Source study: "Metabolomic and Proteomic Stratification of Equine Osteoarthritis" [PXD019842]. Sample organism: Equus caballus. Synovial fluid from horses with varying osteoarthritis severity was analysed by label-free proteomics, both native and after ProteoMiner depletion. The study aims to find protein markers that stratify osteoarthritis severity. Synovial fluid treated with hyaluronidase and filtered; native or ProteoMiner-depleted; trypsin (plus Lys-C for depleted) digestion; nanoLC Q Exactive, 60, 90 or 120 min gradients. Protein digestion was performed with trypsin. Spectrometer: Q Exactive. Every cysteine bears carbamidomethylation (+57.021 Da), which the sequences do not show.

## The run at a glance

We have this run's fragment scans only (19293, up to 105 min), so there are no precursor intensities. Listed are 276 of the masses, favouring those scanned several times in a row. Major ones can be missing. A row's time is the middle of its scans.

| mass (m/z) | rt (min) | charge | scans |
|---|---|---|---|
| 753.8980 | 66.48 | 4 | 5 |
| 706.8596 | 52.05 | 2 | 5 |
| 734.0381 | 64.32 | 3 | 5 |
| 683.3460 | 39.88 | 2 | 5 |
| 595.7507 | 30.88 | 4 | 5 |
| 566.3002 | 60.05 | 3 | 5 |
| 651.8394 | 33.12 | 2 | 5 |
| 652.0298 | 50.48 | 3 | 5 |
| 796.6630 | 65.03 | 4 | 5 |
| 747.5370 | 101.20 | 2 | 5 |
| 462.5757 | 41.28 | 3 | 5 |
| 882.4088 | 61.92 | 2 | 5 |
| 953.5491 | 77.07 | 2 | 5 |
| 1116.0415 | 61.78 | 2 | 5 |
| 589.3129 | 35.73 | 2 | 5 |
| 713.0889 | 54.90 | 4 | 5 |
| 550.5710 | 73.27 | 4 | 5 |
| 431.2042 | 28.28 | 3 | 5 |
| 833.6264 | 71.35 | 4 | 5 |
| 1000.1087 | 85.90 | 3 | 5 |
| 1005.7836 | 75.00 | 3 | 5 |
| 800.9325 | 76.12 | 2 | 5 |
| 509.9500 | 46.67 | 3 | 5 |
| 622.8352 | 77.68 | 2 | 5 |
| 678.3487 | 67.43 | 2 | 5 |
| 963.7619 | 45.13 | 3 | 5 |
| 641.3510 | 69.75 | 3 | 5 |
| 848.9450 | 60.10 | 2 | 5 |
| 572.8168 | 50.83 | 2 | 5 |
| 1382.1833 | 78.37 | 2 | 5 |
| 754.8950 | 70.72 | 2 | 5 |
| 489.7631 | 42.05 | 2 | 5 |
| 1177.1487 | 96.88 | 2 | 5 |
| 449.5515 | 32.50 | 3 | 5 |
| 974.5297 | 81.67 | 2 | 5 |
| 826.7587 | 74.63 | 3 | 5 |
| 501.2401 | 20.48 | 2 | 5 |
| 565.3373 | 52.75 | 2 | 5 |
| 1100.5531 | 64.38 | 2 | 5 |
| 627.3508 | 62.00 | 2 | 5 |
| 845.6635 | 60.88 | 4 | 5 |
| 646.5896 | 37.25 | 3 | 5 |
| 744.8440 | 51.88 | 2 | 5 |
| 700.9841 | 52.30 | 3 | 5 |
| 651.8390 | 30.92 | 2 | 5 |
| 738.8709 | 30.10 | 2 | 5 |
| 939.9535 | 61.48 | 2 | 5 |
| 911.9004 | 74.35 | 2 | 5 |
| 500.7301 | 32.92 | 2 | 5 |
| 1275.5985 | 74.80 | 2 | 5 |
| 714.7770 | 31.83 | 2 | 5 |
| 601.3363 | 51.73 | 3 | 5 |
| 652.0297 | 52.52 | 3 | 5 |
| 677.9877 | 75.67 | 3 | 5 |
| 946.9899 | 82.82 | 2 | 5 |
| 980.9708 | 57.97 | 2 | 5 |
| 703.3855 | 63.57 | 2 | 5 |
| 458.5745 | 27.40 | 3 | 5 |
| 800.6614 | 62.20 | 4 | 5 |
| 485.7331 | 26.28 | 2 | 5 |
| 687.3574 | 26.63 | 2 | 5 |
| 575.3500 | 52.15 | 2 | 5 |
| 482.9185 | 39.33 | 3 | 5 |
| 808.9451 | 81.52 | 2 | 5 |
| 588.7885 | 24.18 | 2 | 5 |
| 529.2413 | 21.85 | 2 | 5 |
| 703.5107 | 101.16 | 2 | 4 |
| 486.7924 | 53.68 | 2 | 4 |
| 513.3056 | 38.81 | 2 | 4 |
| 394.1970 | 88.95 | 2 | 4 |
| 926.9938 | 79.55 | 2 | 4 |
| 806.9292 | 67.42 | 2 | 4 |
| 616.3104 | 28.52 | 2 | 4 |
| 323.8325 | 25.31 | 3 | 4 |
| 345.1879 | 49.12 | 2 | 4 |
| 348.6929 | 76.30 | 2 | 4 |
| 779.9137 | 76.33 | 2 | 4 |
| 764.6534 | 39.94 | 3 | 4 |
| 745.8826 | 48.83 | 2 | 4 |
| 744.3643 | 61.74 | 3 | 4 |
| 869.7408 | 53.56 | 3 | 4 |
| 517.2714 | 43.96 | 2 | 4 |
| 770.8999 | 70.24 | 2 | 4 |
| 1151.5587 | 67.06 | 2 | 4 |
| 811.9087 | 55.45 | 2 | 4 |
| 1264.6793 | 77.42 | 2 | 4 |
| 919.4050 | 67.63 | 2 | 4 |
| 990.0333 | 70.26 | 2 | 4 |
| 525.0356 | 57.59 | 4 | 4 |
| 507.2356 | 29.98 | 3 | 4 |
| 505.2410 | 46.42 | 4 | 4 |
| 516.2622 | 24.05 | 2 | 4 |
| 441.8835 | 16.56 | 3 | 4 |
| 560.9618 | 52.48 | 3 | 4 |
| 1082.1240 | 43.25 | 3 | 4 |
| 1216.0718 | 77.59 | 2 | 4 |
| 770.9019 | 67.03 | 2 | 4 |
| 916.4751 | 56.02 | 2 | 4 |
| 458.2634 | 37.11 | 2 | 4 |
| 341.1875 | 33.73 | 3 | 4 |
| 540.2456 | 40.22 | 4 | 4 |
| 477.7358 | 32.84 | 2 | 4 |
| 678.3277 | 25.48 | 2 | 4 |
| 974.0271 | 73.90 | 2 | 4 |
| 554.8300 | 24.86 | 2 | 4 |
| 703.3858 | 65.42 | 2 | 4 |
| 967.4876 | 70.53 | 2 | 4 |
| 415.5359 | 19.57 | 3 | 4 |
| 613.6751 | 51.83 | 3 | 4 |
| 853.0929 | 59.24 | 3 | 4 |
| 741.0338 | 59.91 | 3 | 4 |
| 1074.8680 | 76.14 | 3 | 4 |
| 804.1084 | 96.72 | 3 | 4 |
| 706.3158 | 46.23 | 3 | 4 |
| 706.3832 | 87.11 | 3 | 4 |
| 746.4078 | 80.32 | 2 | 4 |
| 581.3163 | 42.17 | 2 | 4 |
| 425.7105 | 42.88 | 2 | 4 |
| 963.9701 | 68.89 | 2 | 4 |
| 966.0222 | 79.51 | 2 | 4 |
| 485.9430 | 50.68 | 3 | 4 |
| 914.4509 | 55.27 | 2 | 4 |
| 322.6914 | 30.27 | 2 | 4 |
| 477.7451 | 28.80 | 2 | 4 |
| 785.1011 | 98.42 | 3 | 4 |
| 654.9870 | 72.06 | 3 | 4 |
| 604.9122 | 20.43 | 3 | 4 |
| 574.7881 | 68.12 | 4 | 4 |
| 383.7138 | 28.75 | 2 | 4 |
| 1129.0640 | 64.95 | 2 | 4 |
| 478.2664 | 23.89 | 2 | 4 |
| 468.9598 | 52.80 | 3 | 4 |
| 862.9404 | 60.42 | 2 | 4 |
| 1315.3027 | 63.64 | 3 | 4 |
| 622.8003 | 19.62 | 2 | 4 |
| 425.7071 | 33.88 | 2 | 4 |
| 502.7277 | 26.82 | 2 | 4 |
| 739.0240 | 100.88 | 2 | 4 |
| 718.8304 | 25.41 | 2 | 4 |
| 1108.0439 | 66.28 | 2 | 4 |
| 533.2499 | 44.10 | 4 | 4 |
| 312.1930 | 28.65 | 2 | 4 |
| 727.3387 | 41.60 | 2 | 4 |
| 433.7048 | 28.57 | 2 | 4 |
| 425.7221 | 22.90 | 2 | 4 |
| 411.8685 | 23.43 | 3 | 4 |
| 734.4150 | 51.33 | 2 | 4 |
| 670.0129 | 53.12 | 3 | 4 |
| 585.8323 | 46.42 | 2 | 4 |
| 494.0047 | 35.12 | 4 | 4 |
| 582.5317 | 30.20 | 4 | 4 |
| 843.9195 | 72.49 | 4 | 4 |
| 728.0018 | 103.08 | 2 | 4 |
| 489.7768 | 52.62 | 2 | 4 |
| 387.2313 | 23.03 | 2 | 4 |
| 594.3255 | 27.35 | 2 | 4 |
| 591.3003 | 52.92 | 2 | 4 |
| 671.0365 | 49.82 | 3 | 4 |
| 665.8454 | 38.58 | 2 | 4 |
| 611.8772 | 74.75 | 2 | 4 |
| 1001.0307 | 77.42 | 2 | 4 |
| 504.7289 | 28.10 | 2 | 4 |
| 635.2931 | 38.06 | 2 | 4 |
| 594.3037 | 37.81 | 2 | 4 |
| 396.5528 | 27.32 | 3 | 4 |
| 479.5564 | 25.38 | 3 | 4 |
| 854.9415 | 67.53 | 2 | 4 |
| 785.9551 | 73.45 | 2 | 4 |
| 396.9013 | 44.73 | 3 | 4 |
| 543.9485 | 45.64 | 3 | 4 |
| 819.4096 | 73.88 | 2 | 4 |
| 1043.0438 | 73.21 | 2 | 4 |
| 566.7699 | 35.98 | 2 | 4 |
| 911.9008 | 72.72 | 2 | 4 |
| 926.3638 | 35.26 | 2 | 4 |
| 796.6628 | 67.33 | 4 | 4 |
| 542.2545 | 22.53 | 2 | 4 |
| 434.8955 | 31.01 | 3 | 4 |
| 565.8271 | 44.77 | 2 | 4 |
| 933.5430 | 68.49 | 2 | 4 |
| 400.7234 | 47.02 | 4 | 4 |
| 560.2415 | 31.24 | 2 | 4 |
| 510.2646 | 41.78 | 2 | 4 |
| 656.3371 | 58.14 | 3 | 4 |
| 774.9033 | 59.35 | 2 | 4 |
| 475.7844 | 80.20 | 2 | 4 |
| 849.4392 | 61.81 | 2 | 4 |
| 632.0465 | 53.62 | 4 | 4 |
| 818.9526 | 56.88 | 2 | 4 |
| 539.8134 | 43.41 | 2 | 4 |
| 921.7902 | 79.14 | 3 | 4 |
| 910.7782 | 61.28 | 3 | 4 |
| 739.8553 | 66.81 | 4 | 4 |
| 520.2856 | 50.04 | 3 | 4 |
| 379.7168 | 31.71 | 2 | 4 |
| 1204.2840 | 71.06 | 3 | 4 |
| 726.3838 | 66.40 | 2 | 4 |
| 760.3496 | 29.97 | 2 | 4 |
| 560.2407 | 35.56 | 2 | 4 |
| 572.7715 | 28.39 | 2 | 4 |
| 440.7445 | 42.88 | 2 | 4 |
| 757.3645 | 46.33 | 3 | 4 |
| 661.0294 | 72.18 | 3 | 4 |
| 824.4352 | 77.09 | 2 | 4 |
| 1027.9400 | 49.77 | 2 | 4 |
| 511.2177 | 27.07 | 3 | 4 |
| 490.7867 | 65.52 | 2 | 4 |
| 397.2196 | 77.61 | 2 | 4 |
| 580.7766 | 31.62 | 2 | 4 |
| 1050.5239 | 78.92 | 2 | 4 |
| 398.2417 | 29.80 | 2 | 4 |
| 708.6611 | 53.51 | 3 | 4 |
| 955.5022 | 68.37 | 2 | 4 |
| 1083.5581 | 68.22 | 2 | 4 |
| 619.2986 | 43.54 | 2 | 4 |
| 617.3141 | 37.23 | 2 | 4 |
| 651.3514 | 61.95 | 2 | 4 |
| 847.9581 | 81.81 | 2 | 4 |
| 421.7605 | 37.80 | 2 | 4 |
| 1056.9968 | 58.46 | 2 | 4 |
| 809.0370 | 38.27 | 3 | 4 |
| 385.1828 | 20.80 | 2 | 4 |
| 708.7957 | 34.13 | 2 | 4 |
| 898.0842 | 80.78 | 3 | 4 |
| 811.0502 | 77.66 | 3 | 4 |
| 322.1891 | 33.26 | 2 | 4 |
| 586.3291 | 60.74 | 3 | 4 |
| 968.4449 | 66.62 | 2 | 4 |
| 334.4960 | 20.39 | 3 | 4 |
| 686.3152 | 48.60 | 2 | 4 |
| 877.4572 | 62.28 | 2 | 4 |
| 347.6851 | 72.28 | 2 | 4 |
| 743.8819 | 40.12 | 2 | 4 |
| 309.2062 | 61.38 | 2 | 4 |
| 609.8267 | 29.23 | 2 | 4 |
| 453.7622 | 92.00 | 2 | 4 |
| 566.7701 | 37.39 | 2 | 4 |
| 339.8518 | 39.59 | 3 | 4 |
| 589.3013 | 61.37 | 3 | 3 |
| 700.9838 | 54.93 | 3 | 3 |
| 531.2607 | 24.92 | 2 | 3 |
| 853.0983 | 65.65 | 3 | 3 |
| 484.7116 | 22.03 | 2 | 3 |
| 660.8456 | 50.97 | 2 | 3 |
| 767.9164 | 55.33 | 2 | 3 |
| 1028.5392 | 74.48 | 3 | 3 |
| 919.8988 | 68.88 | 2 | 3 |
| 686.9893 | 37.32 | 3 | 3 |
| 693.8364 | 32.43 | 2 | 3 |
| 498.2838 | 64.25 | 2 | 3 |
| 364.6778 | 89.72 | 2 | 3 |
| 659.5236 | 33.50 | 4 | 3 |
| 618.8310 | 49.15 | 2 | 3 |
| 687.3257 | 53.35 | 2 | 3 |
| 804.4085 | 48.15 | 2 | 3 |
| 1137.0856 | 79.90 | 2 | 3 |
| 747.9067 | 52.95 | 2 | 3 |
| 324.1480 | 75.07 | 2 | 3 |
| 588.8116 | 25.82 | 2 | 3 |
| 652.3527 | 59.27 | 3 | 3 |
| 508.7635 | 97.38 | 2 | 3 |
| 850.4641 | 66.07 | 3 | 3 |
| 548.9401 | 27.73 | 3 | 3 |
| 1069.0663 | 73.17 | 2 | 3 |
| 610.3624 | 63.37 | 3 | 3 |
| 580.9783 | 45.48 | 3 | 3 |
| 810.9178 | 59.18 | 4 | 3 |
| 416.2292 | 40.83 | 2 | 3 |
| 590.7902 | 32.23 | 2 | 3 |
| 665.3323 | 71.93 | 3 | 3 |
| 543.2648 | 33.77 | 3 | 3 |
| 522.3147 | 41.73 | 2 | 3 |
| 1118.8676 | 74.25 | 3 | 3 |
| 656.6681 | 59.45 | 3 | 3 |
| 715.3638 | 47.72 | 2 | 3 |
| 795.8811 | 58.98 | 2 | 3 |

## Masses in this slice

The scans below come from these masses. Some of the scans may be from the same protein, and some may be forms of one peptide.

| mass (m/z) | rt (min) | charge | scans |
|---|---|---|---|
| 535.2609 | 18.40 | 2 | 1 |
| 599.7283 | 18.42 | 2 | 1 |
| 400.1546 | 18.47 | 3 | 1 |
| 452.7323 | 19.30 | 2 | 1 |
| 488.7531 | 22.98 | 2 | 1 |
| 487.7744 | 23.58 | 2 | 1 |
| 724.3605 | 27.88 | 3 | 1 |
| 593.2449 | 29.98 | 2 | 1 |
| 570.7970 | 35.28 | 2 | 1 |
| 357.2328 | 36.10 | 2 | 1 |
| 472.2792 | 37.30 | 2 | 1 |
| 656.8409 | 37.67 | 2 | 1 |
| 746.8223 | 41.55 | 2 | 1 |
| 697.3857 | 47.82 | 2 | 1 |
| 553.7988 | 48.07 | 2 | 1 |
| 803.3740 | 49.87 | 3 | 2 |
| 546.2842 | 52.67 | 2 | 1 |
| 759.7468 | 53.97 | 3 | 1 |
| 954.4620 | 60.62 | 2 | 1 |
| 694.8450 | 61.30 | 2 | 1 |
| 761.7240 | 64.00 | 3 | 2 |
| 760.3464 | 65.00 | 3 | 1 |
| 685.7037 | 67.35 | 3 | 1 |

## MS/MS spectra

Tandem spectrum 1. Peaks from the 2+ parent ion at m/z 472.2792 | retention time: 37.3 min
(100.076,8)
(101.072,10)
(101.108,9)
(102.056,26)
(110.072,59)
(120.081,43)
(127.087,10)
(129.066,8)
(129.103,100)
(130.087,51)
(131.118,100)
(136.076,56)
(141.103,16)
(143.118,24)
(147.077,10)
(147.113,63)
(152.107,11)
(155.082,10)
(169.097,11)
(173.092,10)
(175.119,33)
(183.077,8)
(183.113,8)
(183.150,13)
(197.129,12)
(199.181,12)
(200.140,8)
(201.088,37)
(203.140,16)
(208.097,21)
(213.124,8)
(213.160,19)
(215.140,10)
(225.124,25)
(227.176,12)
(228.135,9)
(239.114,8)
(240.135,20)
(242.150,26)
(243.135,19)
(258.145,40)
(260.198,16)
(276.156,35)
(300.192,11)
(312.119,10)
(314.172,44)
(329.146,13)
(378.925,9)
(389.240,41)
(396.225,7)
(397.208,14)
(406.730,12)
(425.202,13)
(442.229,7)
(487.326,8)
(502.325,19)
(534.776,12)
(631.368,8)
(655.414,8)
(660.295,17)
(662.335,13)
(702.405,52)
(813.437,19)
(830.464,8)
Assignments: 147.11 = y1+ +K; 276.16 = y2+ +E; 389.24 = y3+ +L; 502.33 = y4+ +I; 631.37 = y5+ +E; 702.41 = y6+ +A; 830.46 = y7+ +Q; 242.15 = b2+ +LQ; 442.23 = b4+ +AE; 129.10 = y1-H2O+; 130.09 = y1-NH3+; 258.15 = y2-H2O+; 813.44 = y7-NH3+; 406.73 = y7-H2O++; 225.12 = b2-NH3+; 425.20 = b4-NH3+; 314.17 = internal AEI; 329.15 = internal QAE; 101.07 = imm. Q; 101.11 = imm. K; 102.06 = imm. E
Suggested sequence: LQAEILEK
Confidence: very high
Competing matches: nothing close

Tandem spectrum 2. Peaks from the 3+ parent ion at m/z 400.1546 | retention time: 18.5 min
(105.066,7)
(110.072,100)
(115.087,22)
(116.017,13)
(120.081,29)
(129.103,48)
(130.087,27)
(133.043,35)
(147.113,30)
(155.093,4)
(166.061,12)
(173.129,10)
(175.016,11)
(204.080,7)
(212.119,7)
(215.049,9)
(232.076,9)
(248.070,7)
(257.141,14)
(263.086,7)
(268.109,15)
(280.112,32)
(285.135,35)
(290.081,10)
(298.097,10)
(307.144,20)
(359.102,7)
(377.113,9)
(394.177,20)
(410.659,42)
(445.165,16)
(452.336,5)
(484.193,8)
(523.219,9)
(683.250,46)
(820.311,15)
Assignments: 147.11 = y1+ +K; 307.14 = y2+ +C; 394.18 = y3+ +S; 523.22 = y4+ +E; 683.25 = y5+ +C; 820.31 = y6+ +H; 410.66 = y6++; 484.19 = y7++ +F; 232.08 = b2+ +AC; 129.10 = y1-H2O+; 130.09 = y1-NH3+; 204.08 = a2+; 248.07 = internal SC; 257.14 = internal FH-CO; 285.14 = internal FH; 290.08 = internal CE; 298.10 = internal HC; 359.10 = internal CES-H2O; 377.11 = internal CES; 445.17 = internal CFH; 110.07 = imm. H; 120.08 = imm. F; 133.04 = imm. C(cam)
Suggested sequence: ACFHCESCK
Confidence: very high
Competing matches: nothing close

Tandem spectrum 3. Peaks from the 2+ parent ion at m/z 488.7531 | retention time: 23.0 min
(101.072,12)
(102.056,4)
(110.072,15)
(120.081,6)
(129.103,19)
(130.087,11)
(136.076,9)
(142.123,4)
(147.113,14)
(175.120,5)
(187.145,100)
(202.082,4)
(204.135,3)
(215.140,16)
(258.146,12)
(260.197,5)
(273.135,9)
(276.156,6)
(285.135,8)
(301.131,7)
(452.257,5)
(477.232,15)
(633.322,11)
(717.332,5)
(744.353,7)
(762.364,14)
Assignments: 147.11 = y1+ +K; 276.16 = y2+ +E; 477.23 = y4+ +SN; 633.32 = y6+ +GV; 762.36 = y7+ +E; 215.14 = b2+ +TL; 129.10 = y1-H2O+; 130.09 = y1-NH3+; 258.15 = y2-H2O+; 744.35 = y7-H2O+; 187.15 = a2+; 202.08 = internal SN; 102.06 = imm. E
Suggested sequence: TLEGVSNEK
Confidence: very high
Competing matches: nothing close

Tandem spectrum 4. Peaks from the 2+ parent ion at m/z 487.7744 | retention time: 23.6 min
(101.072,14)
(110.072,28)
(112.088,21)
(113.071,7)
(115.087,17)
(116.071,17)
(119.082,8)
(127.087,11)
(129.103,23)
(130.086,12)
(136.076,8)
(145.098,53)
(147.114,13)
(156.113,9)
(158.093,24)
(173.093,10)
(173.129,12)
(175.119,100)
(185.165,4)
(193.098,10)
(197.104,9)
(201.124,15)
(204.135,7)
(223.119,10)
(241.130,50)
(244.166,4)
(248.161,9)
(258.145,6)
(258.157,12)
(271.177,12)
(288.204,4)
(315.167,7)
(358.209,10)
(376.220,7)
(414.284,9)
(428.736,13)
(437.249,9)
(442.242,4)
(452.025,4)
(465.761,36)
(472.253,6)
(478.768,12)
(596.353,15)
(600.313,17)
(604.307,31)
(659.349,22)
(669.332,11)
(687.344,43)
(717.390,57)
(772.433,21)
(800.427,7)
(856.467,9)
Assignments: 175.12 = y1+ +R; 288.20 = y2+ +I; 604.31 = y5+ +DNS; 717.39 = y6+ +L; 437.25 = y7++ +R; 258.16 = b2+ +TR; 600.31 = b5+ +LDN; 687.34 = b6+ +S; 800.43 = b7+ +I; 158.09 = y1-NH3+; 271.18 = y2-NH3+; 358.21 = y3-NH3+; 472.25 = y4-NH3+; 856.47 = y7-NH3+; 428.74 = y7-NH3++; 241.13 = b2-NH3+; 669.33 = b6-H2O+; 659.35 = a6+; 772.43 = a7+; 478.77 = parent-H2O++; 173.13 = internal SI-CO; 201.12 = internal SI; 315.17 = internal NSI; 112.09 = imm. R-NH3
Suggested sequence: TRLDNSIR
Confidence: very high
Competing matches: nothing close

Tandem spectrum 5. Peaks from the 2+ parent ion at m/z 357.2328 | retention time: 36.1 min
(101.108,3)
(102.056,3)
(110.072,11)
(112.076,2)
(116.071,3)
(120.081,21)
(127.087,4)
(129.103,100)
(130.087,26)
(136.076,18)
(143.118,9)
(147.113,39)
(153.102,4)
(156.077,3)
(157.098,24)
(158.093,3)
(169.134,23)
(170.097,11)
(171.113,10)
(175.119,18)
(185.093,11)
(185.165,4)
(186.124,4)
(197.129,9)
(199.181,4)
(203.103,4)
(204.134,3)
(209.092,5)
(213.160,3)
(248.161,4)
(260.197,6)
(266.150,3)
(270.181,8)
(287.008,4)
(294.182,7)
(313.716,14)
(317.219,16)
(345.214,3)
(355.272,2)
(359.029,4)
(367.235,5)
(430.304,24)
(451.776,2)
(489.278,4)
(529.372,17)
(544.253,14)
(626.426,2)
Assignments: 147.11 = y1+ +K; 260.20 = y2+ +L; 317.22 = y3+ +G; 430.30 = y4+ +L; 529.37 = y5+ +V; 626.43 = y6+ +P; 313.72 = y6++; 185.09 = b2+ +SP; 129.10 = y1-H2O+; 130.09 = y1-NH3+; 266.15 = b3-H2O+; 157.10 = a2+; 270.18 = internal VLG; 367.24 = internal PVLG; 101.11 = imm. K
Suggested sequence: SPVLGLK
Confidence: very high
Competing matches: nothing close

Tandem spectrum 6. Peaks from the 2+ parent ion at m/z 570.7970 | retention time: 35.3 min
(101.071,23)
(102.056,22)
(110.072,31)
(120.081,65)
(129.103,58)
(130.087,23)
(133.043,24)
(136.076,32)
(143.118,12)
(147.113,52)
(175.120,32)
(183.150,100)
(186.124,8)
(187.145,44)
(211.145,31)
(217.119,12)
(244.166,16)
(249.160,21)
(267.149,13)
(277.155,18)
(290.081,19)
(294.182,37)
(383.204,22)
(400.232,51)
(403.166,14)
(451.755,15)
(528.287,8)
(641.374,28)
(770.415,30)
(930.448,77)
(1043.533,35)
Assignments: 175.12 = y1+ +R; 400.23 = y4+ +PGA; 528.29 = y5+ +Q; 641.37 = y6+ +L; 770.42 = y7+ +E; 930.45 = y8+ +C; 1043.53 = y9+ +L; 211.15 = b2+ +PL; 383.20 = y4-NH3+; 183.15 = a2+; 290.08 = internal CE; 403.17 = internal LCE; 101.07 = imm. Q; 102.06 = imm. E; 133.04 = imm. C(cam)
Suggested sequence: PLCELQPGAR
Confidence: very high
Competing matches: nothing close

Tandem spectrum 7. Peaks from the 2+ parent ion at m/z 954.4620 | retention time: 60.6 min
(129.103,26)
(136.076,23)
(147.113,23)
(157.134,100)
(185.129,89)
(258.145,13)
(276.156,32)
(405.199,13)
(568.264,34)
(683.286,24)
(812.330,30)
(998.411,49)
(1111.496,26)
Assignments: 147.11 = y1+ +K; 276.16 = y2+ +E; 405.20 = y3+ +E; 568.26 = y4+ +Y; 683.29 = y5+ +D; 812.33 = y6+ +E; 998.41 = y7+ +W; 1111.50 = y8+ +L; 185.13 = b2+ +AI; 129.10 = y1-H2O+; 258.15 = y2-H2O+; 157.13 = a2+; 136.08 = imm. Y
Suggested sequence: AIVGNNDLLWEDYEEK
Confidence: very high
Competing matches: nothing close

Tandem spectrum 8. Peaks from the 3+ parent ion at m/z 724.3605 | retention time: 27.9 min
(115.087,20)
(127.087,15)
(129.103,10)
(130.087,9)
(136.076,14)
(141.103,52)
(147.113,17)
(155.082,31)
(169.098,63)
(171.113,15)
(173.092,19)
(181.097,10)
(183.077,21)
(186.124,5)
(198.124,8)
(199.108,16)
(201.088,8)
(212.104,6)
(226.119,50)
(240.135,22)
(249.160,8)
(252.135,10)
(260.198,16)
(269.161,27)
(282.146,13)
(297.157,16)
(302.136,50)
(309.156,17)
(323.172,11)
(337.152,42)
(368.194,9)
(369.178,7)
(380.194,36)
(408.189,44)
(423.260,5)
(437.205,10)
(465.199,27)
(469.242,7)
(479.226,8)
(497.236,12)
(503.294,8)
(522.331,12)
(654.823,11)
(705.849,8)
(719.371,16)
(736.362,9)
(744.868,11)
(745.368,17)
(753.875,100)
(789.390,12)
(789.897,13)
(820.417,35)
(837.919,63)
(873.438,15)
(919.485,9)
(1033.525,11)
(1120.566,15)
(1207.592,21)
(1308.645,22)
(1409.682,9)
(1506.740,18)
Assignments: 147.11 = y1+ +K; 503.29 = y4+ +RAE; 719.37 = y6+ +SE; 820.42 = y7+ +T; 919.49 = y8+ +V; 1033.53 = y9+ +N; 1120.57 = y10+ +S; 1207.59 = y11+ +S; 1308.65 = y12+ +T; 654.82 = y12++; 1409.68 = y13+ +T; 1506.74 = y14+ +P; 753.88 = y14++; 789.39 = y15++ +A; 837.92 = y16++ +P; 873.44 = y17++ +A; 201.09 = b2+ +EA; 497.24 = b6+; 129.10 = y1-H2O+; 130.09 = y1-NH3+; 744.87 = y14-H2O++; 745.37 = y14-NH3++; 183.08 = b2-H2O+; 337.15 = b4-H2O+; 408.19 = b5-H2O+; 479.23 = b6-H2O+; 173.09 = a2+; 469.24 = a6+; 127.09 = internal GP-CO; 141.10 = internal PA-CO; 155.08 = internal GP; 169.10 = internal PA; 171.11 = internal PT-CO; 181.10 = internal PT-H2O; 199.11 = internal PT; 226.12 = internal AGP; 240.14 = internal PAA; 297.16 = internal AGPA; 789.90 = y15++ iso1
Suggested sequence: EAGPAAPAPTTSSNVTSERAEK
Confidence: very high
Competing matches: nothing close

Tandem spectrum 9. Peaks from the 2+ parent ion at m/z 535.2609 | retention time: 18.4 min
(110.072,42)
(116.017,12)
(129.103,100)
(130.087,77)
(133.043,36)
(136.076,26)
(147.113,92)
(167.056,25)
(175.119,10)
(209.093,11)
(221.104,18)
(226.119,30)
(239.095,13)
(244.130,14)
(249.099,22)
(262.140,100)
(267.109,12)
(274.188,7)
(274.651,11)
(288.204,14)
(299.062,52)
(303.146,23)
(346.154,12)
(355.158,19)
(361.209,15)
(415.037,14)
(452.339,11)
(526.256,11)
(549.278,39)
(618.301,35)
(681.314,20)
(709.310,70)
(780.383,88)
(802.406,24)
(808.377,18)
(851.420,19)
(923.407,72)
Assignments: 147.11 = y1+ +K; 262.14 = y2+ +D; 361.21 = y3+ +V; 549.28 = b5+; 709.31 = b6+ +C; 355.16 = b6++; 808.38 = b7+ +V; 923.41 = b8+ +D; 129.10 = y1-H2O+; 130.09 = y1-NH3+; 244.13 = y2-H2O+; 303.15 = b2-NH3+; 346.15 = b6-H2O++; 681.31 = a6+; 780.38 = a7+; 526.26 = parent-H2O++; 133.04 = imm. C(cam); 136.08 = imm. Y
Suggested sequence: YRGATCVDK
Confidence: very high
Competing matches: nothing close

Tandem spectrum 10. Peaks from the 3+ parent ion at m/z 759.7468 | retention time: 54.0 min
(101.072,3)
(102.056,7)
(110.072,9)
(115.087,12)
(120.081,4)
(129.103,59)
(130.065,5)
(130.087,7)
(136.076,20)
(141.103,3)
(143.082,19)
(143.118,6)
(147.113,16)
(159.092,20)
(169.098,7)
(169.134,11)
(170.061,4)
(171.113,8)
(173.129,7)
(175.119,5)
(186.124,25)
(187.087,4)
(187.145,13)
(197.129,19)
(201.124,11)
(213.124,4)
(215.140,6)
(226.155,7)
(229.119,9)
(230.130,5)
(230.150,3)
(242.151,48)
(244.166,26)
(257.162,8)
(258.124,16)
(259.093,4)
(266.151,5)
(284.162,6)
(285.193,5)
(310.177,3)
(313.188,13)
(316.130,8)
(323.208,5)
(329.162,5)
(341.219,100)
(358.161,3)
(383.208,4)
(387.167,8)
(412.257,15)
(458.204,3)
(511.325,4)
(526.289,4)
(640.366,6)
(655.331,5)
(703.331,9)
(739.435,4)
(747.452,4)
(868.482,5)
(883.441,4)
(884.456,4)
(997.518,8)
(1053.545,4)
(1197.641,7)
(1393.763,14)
Assignments: 147.11 = y1+ +K; 244.17 = y2+ +P; 341.22 = y3+ +P; 171.11 = y3++; 412.26 = y4+ +A; 511.33 = y5+ +V; 640.37 = y6+ +E; 739.44 = y7+ +V; 868.48 = y8+ +E; 997.52 = y9+ +E; 1197.64 = y11+ +SI; 1393.76 = y13+ +PV; 143.08 = b2+ +AA; 242.15 = b3+ +V; 313.19 = b4+ +A; 129.10 = y1-H2O+; 130.09 = y1-NH3+; 226.16 = y2-H2O+; 323.21 = y3-H2O+; 115.09 = a2+; 285.19 = a4+; 141.10 = internal AP-CO; 169.10 = internal AP; 169.13 = internal PV-CO; 173.13 = internal SI-CO; 186.12 = internal GK; 197.13 = internal PV; 201.12 = internal SI; 229.12 = internal EV; 230.13 = internal AW-CO; 257.16 = internal AGK; 258.12 = internal AW; 259.09 = internal EE; 266.15 = internal APP; 284.16 = internal PVS; 316.13 = internal WE; 358.16 = internal EEV; 387.17 = internal AWE; 458.20 = internal AWEA; 526.29 = internal PVSIE; 655.33 = internal PVSIEE; 102.06 = imm. E; 159.09 = imm. W
Suggested sequence: AAVAWEAGKPVSIEEVEVAPPK
Confidence: very high
Competing matches: nothing close

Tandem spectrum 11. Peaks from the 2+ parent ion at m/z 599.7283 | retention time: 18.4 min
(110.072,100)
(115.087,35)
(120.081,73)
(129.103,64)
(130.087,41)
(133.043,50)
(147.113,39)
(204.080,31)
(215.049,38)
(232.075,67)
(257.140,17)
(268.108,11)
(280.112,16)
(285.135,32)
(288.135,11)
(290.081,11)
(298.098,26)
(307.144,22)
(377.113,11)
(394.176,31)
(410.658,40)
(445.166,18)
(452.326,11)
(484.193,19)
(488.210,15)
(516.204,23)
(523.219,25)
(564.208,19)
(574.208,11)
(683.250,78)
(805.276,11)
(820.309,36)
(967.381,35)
Same neutral mass as scan 2, at another charge and at about the same time. Shared peaks include that scan's y1+, y2+, y3+, y4+, y5+, y6+, y6++ and y7++.
Assignments: 147.11 = y1+ +K; 307.14 = y2+ +C; 394.18 = y3+ +S; 523.22 = y4+ +E; 683.25 = y5+ +C; 820.31 = y6+ +H; 410.66 = y6++; 967.38 = y7+ +F; 484.19 = y7++; 564.21 = y8++ +C; 232.08 = b2+ +AC; 516.20 = b4+ +FH; 805.28 = b6+ +CE; 129.10 = y1-H2O+; 130.09 = y1-NH3+; 204.08 = a2+; 488.21 = a4+; 257.14 = internal FH-CO; 285.14 = internal FH; 290.08 = internal CE; 298.10 = internal HC; 377.11 = internal CES; 445.17 = internal CFH; 574.21 = internal FHCE; 110.07 = imm. H; 120.08 = imm. F; 133.04 = imm. C(cam)
Suggested sequence: ACFHCESCK
Confidence: very high
Competing matches: nothing close

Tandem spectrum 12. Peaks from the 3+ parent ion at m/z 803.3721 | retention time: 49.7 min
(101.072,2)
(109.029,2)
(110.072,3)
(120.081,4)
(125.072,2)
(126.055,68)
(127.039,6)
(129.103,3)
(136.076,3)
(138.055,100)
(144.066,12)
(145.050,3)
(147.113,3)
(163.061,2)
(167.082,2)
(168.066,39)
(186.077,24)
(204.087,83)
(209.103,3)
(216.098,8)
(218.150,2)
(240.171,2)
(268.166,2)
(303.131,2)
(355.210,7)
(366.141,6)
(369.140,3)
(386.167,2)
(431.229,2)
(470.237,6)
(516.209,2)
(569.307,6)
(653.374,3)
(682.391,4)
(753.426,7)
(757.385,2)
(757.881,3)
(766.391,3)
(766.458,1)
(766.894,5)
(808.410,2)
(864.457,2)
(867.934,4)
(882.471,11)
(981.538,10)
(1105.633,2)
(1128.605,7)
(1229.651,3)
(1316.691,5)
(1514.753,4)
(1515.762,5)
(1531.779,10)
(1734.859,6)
Assignments: 147.11 = y1+ +K; 218.15 = y2+ +A; 355.21 = y3+ +H; 470.24 = y4+ +D; 569.31 = y5+ +V; 682.39 = y6+ +L; 753.43 = y7+ +A; 882.47 = y8+ +E; 981.54 = y9+ +V; 1128.61 = y10+ +F; 1229.65 = y11+ +T; 1316.69 = y12+ +S; 216.10 = b2+ +TN; 303.13 = b3+ +S; 129.10 = y1-H2O+; 864.46 = y8-H2O+; 386.17 = b4-H2O+; 138.06 = ox HexNAc fragment; 144.07 = ox HexNAc fragment; 168.07 = ox HexNAc-2H2O; 186.08 = ox HexNAc-H2O; 204.09 = ox HexNAc; 366.14 = ox HexHexNAc; 766.39 = Y0++; 867.93 = Y1++; 1531.78 = Y0+; 1734.86 = Y1+; 209.10 = internal HA; 110.07 = imm. H; 120.08 = imm. F; 766.89 = Y0++ iso1
Suggested sequence: TNSTFVEALVDHAK with an N-glycan of about 876 Da, composition not settled
Confidence: high
Competing matches: nothing close

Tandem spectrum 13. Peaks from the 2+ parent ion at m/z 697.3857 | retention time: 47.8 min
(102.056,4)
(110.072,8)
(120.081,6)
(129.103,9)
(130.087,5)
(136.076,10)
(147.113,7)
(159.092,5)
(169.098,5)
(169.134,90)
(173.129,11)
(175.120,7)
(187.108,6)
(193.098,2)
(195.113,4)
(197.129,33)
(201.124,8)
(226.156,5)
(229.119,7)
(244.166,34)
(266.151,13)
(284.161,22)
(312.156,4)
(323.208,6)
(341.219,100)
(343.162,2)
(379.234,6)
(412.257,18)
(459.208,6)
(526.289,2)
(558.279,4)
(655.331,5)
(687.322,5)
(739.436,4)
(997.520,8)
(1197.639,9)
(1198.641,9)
Relative to scan 10, the neutral mass is about 883.46 Da lighter. The peaks in common include scan 10's y1+, y2+, y3+, y4+, y7+, y9+ and y11+.
Assignments: 147.11 = y1+ +K; 244.17 = y2+ +P; 341.22 = y3+ +P; 412.26 = y4+ +A; 739.44 = y7+ +VEV; 997.52 = y9+ +EE; 1197.64 = y11+ +SI; 197.13 = b2+ +PV; 284.16 = b3+ +S; 526.29 = b5+ +IE; 655.33 = b6+ +E; 129.10 = y1-H2O+; 130.09 = y1-NH3+; 226.16 = y2-H2O+; 323.21 = y3-H2O+; 266.15 = b3-H2O+; 379.23 = b4-H2O+; 169.13 = a2+; 169.10 = internal AP; 173.13 = internal SI-CO; 187.11 = internal VS; 195.11 = internal PP; 201.12 = internal SI; 229.12 = internal EV; 459.21 = internal SIEE; 102.06 = imm. E; 1198.64 = y11+ iso1
Suggested sequence: PVSIEEVEVAPPK
Confidence: very high
Competing matches: nothing close

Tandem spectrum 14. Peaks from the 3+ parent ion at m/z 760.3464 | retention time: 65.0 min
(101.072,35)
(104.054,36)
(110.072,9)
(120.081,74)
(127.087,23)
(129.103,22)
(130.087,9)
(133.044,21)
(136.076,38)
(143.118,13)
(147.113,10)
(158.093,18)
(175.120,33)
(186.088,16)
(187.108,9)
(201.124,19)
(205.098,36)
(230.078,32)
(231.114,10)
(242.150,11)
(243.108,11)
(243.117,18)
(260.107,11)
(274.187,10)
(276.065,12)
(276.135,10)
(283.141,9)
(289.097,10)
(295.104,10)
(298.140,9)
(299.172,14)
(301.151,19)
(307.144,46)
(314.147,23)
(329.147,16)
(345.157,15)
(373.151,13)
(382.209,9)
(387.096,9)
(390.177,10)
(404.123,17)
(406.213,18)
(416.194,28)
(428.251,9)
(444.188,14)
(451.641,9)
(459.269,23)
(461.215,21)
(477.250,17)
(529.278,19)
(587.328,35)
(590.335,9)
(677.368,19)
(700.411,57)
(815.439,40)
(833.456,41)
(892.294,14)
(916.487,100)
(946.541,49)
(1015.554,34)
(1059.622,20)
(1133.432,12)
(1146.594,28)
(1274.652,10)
Assignments: 175.12 = y1+ +R; 274.19 = y2+ +V; 459.27 = y4+ +NA; 587.33 = y5+ +Q; 700.41 = y6+ +I; 815.44 = y7+ +D; 916.49 = y8+ +T; 1015.55 = y9+ +V; 1146.59 = y10+ +M; 1274.65 = y11+ +Q; 230.08 = b3+ +GGD; 329.15 = b4+ +V; 892.29 = b8+; 1133.43 = b10+ +IQ; 158.09 = y1-NH3+; 301.15 = a4+; 314.15 = internal QNA; 404.12 = internal CQD; 101.07 = imm. Q; 104.05 = imm. M; 133.04 = imm. C(cam)
Suggested sequence: GGDVCQDCIQMVTDIQNAVR
Confidence: very high
Competing matches: nothing close

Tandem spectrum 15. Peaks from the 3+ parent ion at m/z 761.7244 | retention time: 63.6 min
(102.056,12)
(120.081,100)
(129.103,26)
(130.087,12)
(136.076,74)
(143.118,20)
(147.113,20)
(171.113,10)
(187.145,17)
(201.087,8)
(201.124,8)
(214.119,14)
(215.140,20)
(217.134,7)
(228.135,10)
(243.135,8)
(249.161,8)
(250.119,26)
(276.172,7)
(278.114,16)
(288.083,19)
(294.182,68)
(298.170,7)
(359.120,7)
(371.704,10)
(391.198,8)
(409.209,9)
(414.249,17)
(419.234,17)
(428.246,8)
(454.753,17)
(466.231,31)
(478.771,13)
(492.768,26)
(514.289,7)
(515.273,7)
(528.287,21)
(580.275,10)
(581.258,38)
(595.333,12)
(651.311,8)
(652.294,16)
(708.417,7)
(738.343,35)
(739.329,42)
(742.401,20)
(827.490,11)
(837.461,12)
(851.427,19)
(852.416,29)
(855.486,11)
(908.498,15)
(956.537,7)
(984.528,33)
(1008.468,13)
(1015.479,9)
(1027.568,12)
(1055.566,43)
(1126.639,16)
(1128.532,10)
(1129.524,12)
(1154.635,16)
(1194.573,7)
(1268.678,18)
Assignments: 147.11 = y1+ +K; 294.18 = y2+ +F; 409.21 = y3+ +D; 466.23 = y4+ +G; 581.26 = y5+ +N[Deamidated]; 652.29 = y6+ +A; 739.33 = y7+ +S; 852.42 = y8+ +L; 1015.48 = y9+ +Y; 1129.52 = y10+ +N; 515.27 = b4+; 742.40 = b6+ +LN; 371.70 = b6++; 855.49 = b7+ +L; 428.25 = b7++; 984.53 = b8+ +E; 492.77 = b8++; 1055.57 = b9+ +A; 528.29 = b9++; 1154.64 = b10+ +V; 1268.68 = b11+ +N; 129.10 = y1-H2O+; 130.09 = y1-NH3+; 276.17 = y2-H2O+; 391.20 = y3-H2O+; 217.13 = a2+; 827.49 = a7+; 956.54 = a8+; 1027.57 = a9+; 1126.64 = a10+; 143.12 = internal AV-CO; 171.11 = internal AV; 201.09 = internal EA; 201.12 = internal LS; 214.12 = internal VN; 215.14 = internal LE-CO; 228.14 = internal LN; 243.14 = internal LE; 250.12 = internal NY-CO; 278.11 = internal NY; 288.08 = internal N[Deamidated]GD; 359.12 = internal AN[Deamidated]GD; 595.33 = internal PNRLN; 708.42 = internal PNRLNL; 102.06 = imm. E; 120.08 = imm. F; 136.08 = imm. Y
Suggested sequence: FPNRLNLEAVNYLSAN[Deamidated]GDFK
Confidence: high
Competing matches: nothing close

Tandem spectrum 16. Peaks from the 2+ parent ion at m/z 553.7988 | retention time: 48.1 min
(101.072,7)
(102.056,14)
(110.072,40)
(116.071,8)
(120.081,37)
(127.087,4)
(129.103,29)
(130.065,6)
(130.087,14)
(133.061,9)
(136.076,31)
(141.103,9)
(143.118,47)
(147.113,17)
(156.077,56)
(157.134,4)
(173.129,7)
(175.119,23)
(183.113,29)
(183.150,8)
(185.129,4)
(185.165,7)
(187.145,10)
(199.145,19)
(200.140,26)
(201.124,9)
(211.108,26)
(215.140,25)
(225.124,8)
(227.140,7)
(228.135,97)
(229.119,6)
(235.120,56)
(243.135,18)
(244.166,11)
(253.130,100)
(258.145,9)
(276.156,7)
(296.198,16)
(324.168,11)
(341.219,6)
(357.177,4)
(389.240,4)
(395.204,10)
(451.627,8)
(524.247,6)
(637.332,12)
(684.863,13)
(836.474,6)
Assignments: 156.08 = y1+ +H; 253.13 = y2+ +P; 324.17 = y3+ +A; 395.20 = y4+ +A; 524.25 = y5+ +E; 637.33 = y6+ +L; 228.14 = b2+ +LN; 341.22 = b3+ +I; 235.12 = y2-H2O+; 211.11 = b2-NH3+; 200.14 = a2+; 215.14 = internal IE-CO; 225.12 = internal IE-H2O; 243.14 = internal IE; 357.18 = internal NIE; 102.06 = imm. E; 110.07 = imm. H
Suggested sequence: LNIELEAAPH
Confidence: very high
Competing matches: nothing close

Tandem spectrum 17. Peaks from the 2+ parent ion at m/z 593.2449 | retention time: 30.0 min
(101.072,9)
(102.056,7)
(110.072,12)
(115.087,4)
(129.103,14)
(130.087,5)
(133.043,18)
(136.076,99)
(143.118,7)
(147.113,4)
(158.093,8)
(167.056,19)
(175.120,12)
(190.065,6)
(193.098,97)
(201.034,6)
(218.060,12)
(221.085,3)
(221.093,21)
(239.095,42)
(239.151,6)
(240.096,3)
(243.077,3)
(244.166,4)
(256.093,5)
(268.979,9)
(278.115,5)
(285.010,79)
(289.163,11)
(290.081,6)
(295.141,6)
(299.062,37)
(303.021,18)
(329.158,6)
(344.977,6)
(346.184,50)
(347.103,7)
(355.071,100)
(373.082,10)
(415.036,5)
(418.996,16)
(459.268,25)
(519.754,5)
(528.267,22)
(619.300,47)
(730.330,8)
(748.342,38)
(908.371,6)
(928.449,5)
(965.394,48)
Assignments: 175.12 = y1+ +R; 289.16 = y3+ +GG; 346.18 = y4+ +G; 459.27 = y5+ +L; 619.30 = y6+ +C; 748.34 = y7+ +E; 908.37 = y8+ +C; 965.39 = y9+ +G; 221.09 = b2+ +GY; 278.12 = b3+ +G; 158.09 = y1-NH3+; 329.16 = y4-NH3+; 730.33 = y7-H2O+; 193.10 = a2+; 190.07 = internal GC-CO; 218.06 = internal GC; 290.08 = internal CE; 347.10 = internal GCE; 102.06 = imm. E; 133.04 = imm. C(cam); 136.08 = imm. Y
Suggested sequence: GYGCECLGGGR
Confidence: very high
Competing matches: nothing close

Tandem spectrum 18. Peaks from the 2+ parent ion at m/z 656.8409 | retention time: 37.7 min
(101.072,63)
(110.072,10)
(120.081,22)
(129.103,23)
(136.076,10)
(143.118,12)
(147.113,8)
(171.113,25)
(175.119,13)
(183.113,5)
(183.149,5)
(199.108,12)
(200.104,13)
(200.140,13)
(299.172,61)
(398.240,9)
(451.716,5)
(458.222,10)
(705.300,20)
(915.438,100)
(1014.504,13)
Assignments: 175.12 = y1+ +R; 705.30 = y6+; 915.44 = y8+ +PL; 458.22 = y8++; 1014.50 = y9+ +V; 171.11 = b2+ +VA; 299.17 = b3+ +Q; 398.24 = b4+ +V; 143.12 = a2+; 200.10 = internal AQ; 101.07 = imm. Q
Suggested sequence: VAQVPLGPECSR
Confidence: high
Competing matches: nothing close

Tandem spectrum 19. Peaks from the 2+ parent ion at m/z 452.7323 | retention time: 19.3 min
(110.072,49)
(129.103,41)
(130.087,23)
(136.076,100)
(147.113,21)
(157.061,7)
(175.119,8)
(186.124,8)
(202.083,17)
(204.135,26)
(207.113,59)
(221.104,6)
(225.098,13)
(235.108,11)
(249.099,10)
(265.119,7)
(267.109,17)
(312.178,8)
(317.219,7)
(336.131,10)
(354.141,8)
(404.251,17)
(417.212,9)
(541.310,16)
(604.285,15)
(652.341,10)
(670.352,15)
Assignments: 147.11 = y1+ +K; 204.14 = y2+ +G; 317.22 = y3+ +L; 404.25 = y4+ +S; 541.31 = y5+ +H; 670.35 = y6+ +E; 417.21 = y7++ +Y; 235.11 = b2+ +AY; 129.10 = y1-H2O+; 130.09 = y1-NH3+; 186.12 = y2-H2O+; 652.34 = y6-H2O+; 207.11 = a2+; 225.10 = internal HS; 249.10 = internal EH-H2O; 267.11 = internal EH; 336.13 = internal EHS-H2O; 354.14 = internal EHS; 110.07 = imm. H; 136.08 = imm. Y
Suggested sequence: AYEHSLGK
Confidence: very high
Competing matches: nothing close

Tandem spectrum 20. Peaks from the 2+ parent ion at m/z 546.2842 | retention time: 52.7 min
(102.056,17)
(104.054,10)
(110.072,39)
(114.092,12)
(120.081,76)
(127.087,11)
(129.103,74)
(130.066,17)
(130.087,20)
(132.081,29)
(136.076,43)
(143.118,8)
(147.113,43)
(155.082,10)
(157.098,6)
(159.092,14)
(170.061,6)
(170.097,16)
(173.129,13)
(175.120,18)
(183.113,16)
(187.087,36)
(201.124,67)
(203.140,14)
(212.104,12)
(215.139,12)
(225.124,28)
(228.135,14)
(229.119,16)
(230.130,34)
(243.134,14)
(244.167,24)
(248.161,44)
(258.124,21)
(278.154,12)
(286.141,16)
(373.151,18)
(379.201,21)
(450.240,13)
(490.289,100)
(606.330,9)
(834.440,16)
Assignments: 147.11 = y1+ +K; 278.15 = y2+ +M; 379.20 = y3+ +T; 450.24 = y4+ +A; 606.33 = y6+ +GV; 834.44 = y8+ +DI; 258.12 = b2+ +AW; 373.15 = b3+ +D; 129.10 = y1-H2O+; 130.09 = y1-NH3+; 230.13 = a2+; 228.14 = internal GVA; 286.14 = internal DIG; 104.05 = imm. M; 159.09 = imm. W
Suggested sequence: AWDIGVATMK
Confidence: very high
Competing matches: nothing close

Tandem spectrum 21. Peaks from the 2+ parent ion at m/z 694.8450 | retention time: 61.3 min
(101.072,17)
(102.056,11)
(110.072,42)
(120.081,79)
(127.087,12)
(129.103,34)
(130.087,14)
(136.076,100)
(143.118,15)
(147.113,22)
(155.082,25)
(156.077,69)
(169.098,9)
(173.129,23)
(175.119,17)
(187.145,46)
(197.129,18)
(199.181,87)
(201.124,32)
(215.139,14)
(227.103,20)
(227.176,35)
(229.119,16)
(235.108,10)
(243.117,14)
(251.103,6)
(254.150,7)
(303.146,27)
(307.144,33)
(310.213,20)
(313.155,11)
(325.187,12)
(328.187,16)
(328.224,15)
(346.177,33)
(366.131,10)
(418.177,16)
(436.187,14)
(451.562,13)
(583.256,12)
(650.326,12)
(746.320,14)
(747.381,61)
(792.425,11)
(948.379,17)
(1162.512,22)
Assignments: 147.11 = y1+ +K; 307.14 = y2+ +C; 436.19 = y3+ +E; 583.26 = y4+ +F; 746.32 = y5+ +Y; 948.38 = y7+ +SD; 1162.51 = y9+ +TI; 227.18 = b2+ +II; 328.22 = b3+ +T; 129.10 = y1-H2O+; 130.09 = y1-NH3+; 418.18 = y3-H2O+; 310.21 = b3-H2O+; 199.18 = a2+; 173.13 = internal IS-CO; 187.15 = internal IT-CO; 197.13 = internal IT-H2O; 201.12 = internal IS; 215.14 = internal IT; 366.13 = internal SDY; 102.06 = imm. E; 120.08 = imm. F; 136.08 = imm. Y
Suggested sequence: IITISDYFECK
Confidence: very high
Competing matches: nothing close

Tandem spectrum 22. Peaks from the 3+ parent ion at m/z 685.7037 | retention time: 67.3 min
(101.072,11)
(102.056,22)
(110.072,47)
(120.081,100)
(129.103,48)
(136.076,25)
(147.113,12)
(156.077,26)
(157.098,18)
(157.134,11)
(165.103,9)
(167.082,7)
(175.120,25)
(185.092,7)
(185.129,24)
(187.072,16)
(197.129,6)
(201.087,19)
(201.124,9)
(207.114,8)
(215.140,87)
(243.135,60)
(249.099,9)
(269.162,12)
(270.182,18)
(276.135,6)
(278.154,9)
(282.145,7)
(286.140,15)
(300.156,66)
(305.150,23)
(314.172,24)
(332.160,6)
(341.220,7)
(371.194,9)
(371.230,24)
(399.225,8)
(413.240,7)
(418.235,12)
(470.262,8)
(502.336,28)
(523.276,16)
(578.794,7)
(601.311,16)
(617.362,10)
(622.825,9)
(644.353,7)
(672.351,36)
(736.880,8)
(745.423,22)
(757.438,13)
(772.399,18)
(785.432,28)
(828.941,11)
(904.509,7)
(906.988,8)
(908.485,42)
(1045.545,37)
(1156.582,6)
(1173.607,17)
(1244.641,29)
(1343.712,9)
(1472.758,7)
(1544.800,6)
Assignments: 175.12 = y1+ +R; 502.34 = y4+ +TLI; 617.36 = y5+ +D; 745.42 = y6+ +Q; 908.49 = y7+ +Y; 1045.55 = y8+ +H; 523.28 = y8++; 1173.61 = y9+ +Q; 1244.64 = y10+ +A; 622.83 = y10++; 1343.71 = y11+ +V; 1472.76 = y12+ +E; 736.88 = y12++; 772.40 = y13++ +A; 828.94 = y14++ +L; 906.99 = y16++ +GV; 243.14 = b2+ +LE; 300.16 = b3+ +G; 399.23 = b4+ +V; 1156.58 = y9-NH3+; 578.79 = y9-NH3++; 282.15 = b3-H2O+; 215.14 = a2+; 371.23 = a4+; 129.10 = internal GV-CO; 157.10 = internal GV; 157.13 = internal LA-CO; 185.13 = internal LA; 187.07 = internal EG; 201.09 = internal AE; 270.18 = internal GVL; 286.14 = internal EGV; 314.17 = internal LAE; 341.22 = internal GVLA; 371.19 = internal AEVA; 413.24 = internal VLAE; 101.07 = imm. Q; 102.06 = imm. E; 110.07 = imm. H; 136.08 = imm. Y
Suggested sequence: LEGVLAEVAQHYQDTLIR
Confidence: very high
Competing matches: nothing close

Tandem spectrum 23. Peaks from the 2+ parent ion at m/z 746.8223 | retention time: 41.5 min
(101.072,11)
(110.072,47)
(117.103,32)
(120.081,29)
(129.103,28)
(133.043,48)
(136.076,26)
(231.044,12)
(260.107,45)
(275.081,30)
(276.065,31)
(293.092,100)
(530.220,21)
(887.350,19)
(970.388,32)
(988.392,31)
Assignments: 293.09 = y2+ +CN; 530.22 = b4+; 887.35 = b8+; 988.39 = b9+ +T; 275.08 = y2-H2O+; 276.07 = y2-NH3+; 970.39 = b9-H2O+; 260.11 = internal VC; 110.07 = imm. H; 120.08 = imm. F; 133.04 = imm. C(cam)
Suggested sequence: FNMHGDANTIVCN
Confidence: high
Competing matches: nothing close

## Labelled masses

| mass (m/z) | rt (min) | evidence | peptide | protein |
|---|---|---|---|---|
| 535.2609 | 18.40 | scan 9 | YRGATCVDK | MNDA |
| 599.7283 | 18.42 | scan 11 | ACFHCESCK | LASP1 |
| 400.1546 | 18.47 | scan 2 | ACFHCESCK | LASP1 |
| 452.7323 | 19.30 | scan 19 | AYEHSLGK | PLIN3 |
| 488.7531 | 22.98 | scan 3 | TLEGVSNEK | FKBP5 |
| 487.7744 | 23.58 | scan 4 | TRLDNSIR | IQGAP1 |
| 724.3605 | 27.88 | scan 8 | EAGPAAPAPTTSSNVTSERAEK | MNDA |
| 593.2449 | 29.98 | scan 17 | GYGCECLGGGR | MAMDC4 |
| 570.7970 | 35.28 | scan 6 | PLCELQPGAR | EPRS1 |
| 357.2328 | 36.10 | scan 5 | SPVLGLK | PSAP |
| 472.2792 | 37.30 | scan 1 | LQAEILEK | AIG1-type G domain-containing protein (A0A3Q2GW83) |
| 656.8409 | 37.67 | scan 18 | VAQVPLGPECSR | GPC1 |
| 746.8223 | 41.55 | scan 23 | FNMHGDANTIVCN | Galectin (A0A9L0RP68) |
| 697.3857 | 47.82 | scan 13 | PVSIEEVEVAPPK | ADH5 |
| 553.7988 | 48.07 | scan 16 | LNIELEAAPH | NAMPT |
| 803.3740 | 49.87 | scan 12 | TNSTFVEALVDHAK plus an N-glycan near 876 Da; its composition is open | PSAP |
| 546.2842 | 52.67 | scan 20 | AWDIGVATMK | FKBP5 |
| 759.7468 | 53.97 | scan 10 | AAVAWEAGKPVSIEEVEVAPPK | ADH5 |
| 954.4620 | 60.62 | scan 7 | AIVGNNDLLWEDYEEK | BIN2 |
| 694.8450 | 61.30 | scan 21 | IITISDYFECK | MNDA |
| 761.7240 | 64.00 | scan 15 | FPNRLNLEAVNYLSAN[Deamidated]GDFK | Galectin (A0A9L0RP68) |
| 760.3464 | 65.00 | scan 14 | GGDVCQDCIQMVTDIQNAVR | PSAP |
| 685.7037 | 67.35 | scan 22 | LEGVLAEVAQHYQDTLIR | IQGAP1 |

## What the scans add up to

- Scans 3 and 20: 2 peptides of peptidylprolyl isomerase (FKBP5, F7BHG1). These scans cover residues 89-98 and 433-441 of its 455 residues.
- Scans 4 and 22: 2 peptides of Ras GTPase-activating-like protein IQGAP1 (IQGAP1, A0A3Q2HXB2). These scans cover residues 760-777 and 1321-1328 of its 1849 residues.
- Scans 5, 12 and 14: 3 peptides of Prosaposin (PSAP, F6YQM5). These scans cover residues 17-23 and 194-227 of its 551 residues.
- Scans 8, 9 and 21: 3 peptides of Myeloid cell nuclear differentiation antigen (MNDA, A0A9L0S3Z2). These scans cover residues 56-64, 108-129 and 265-275 of its 419 residues.
- Scans 10 and 13: 2 peptides of Alcohol dehydrogenase class-3 (ADH5, P19854). These scans cover residues 10-31 of its 374 residues.
- Scans 15 and 23: 2 peptides of Galectin (A0A9L0RP68). These scans cover residues 50-62 and 109-128 of its 149 residues.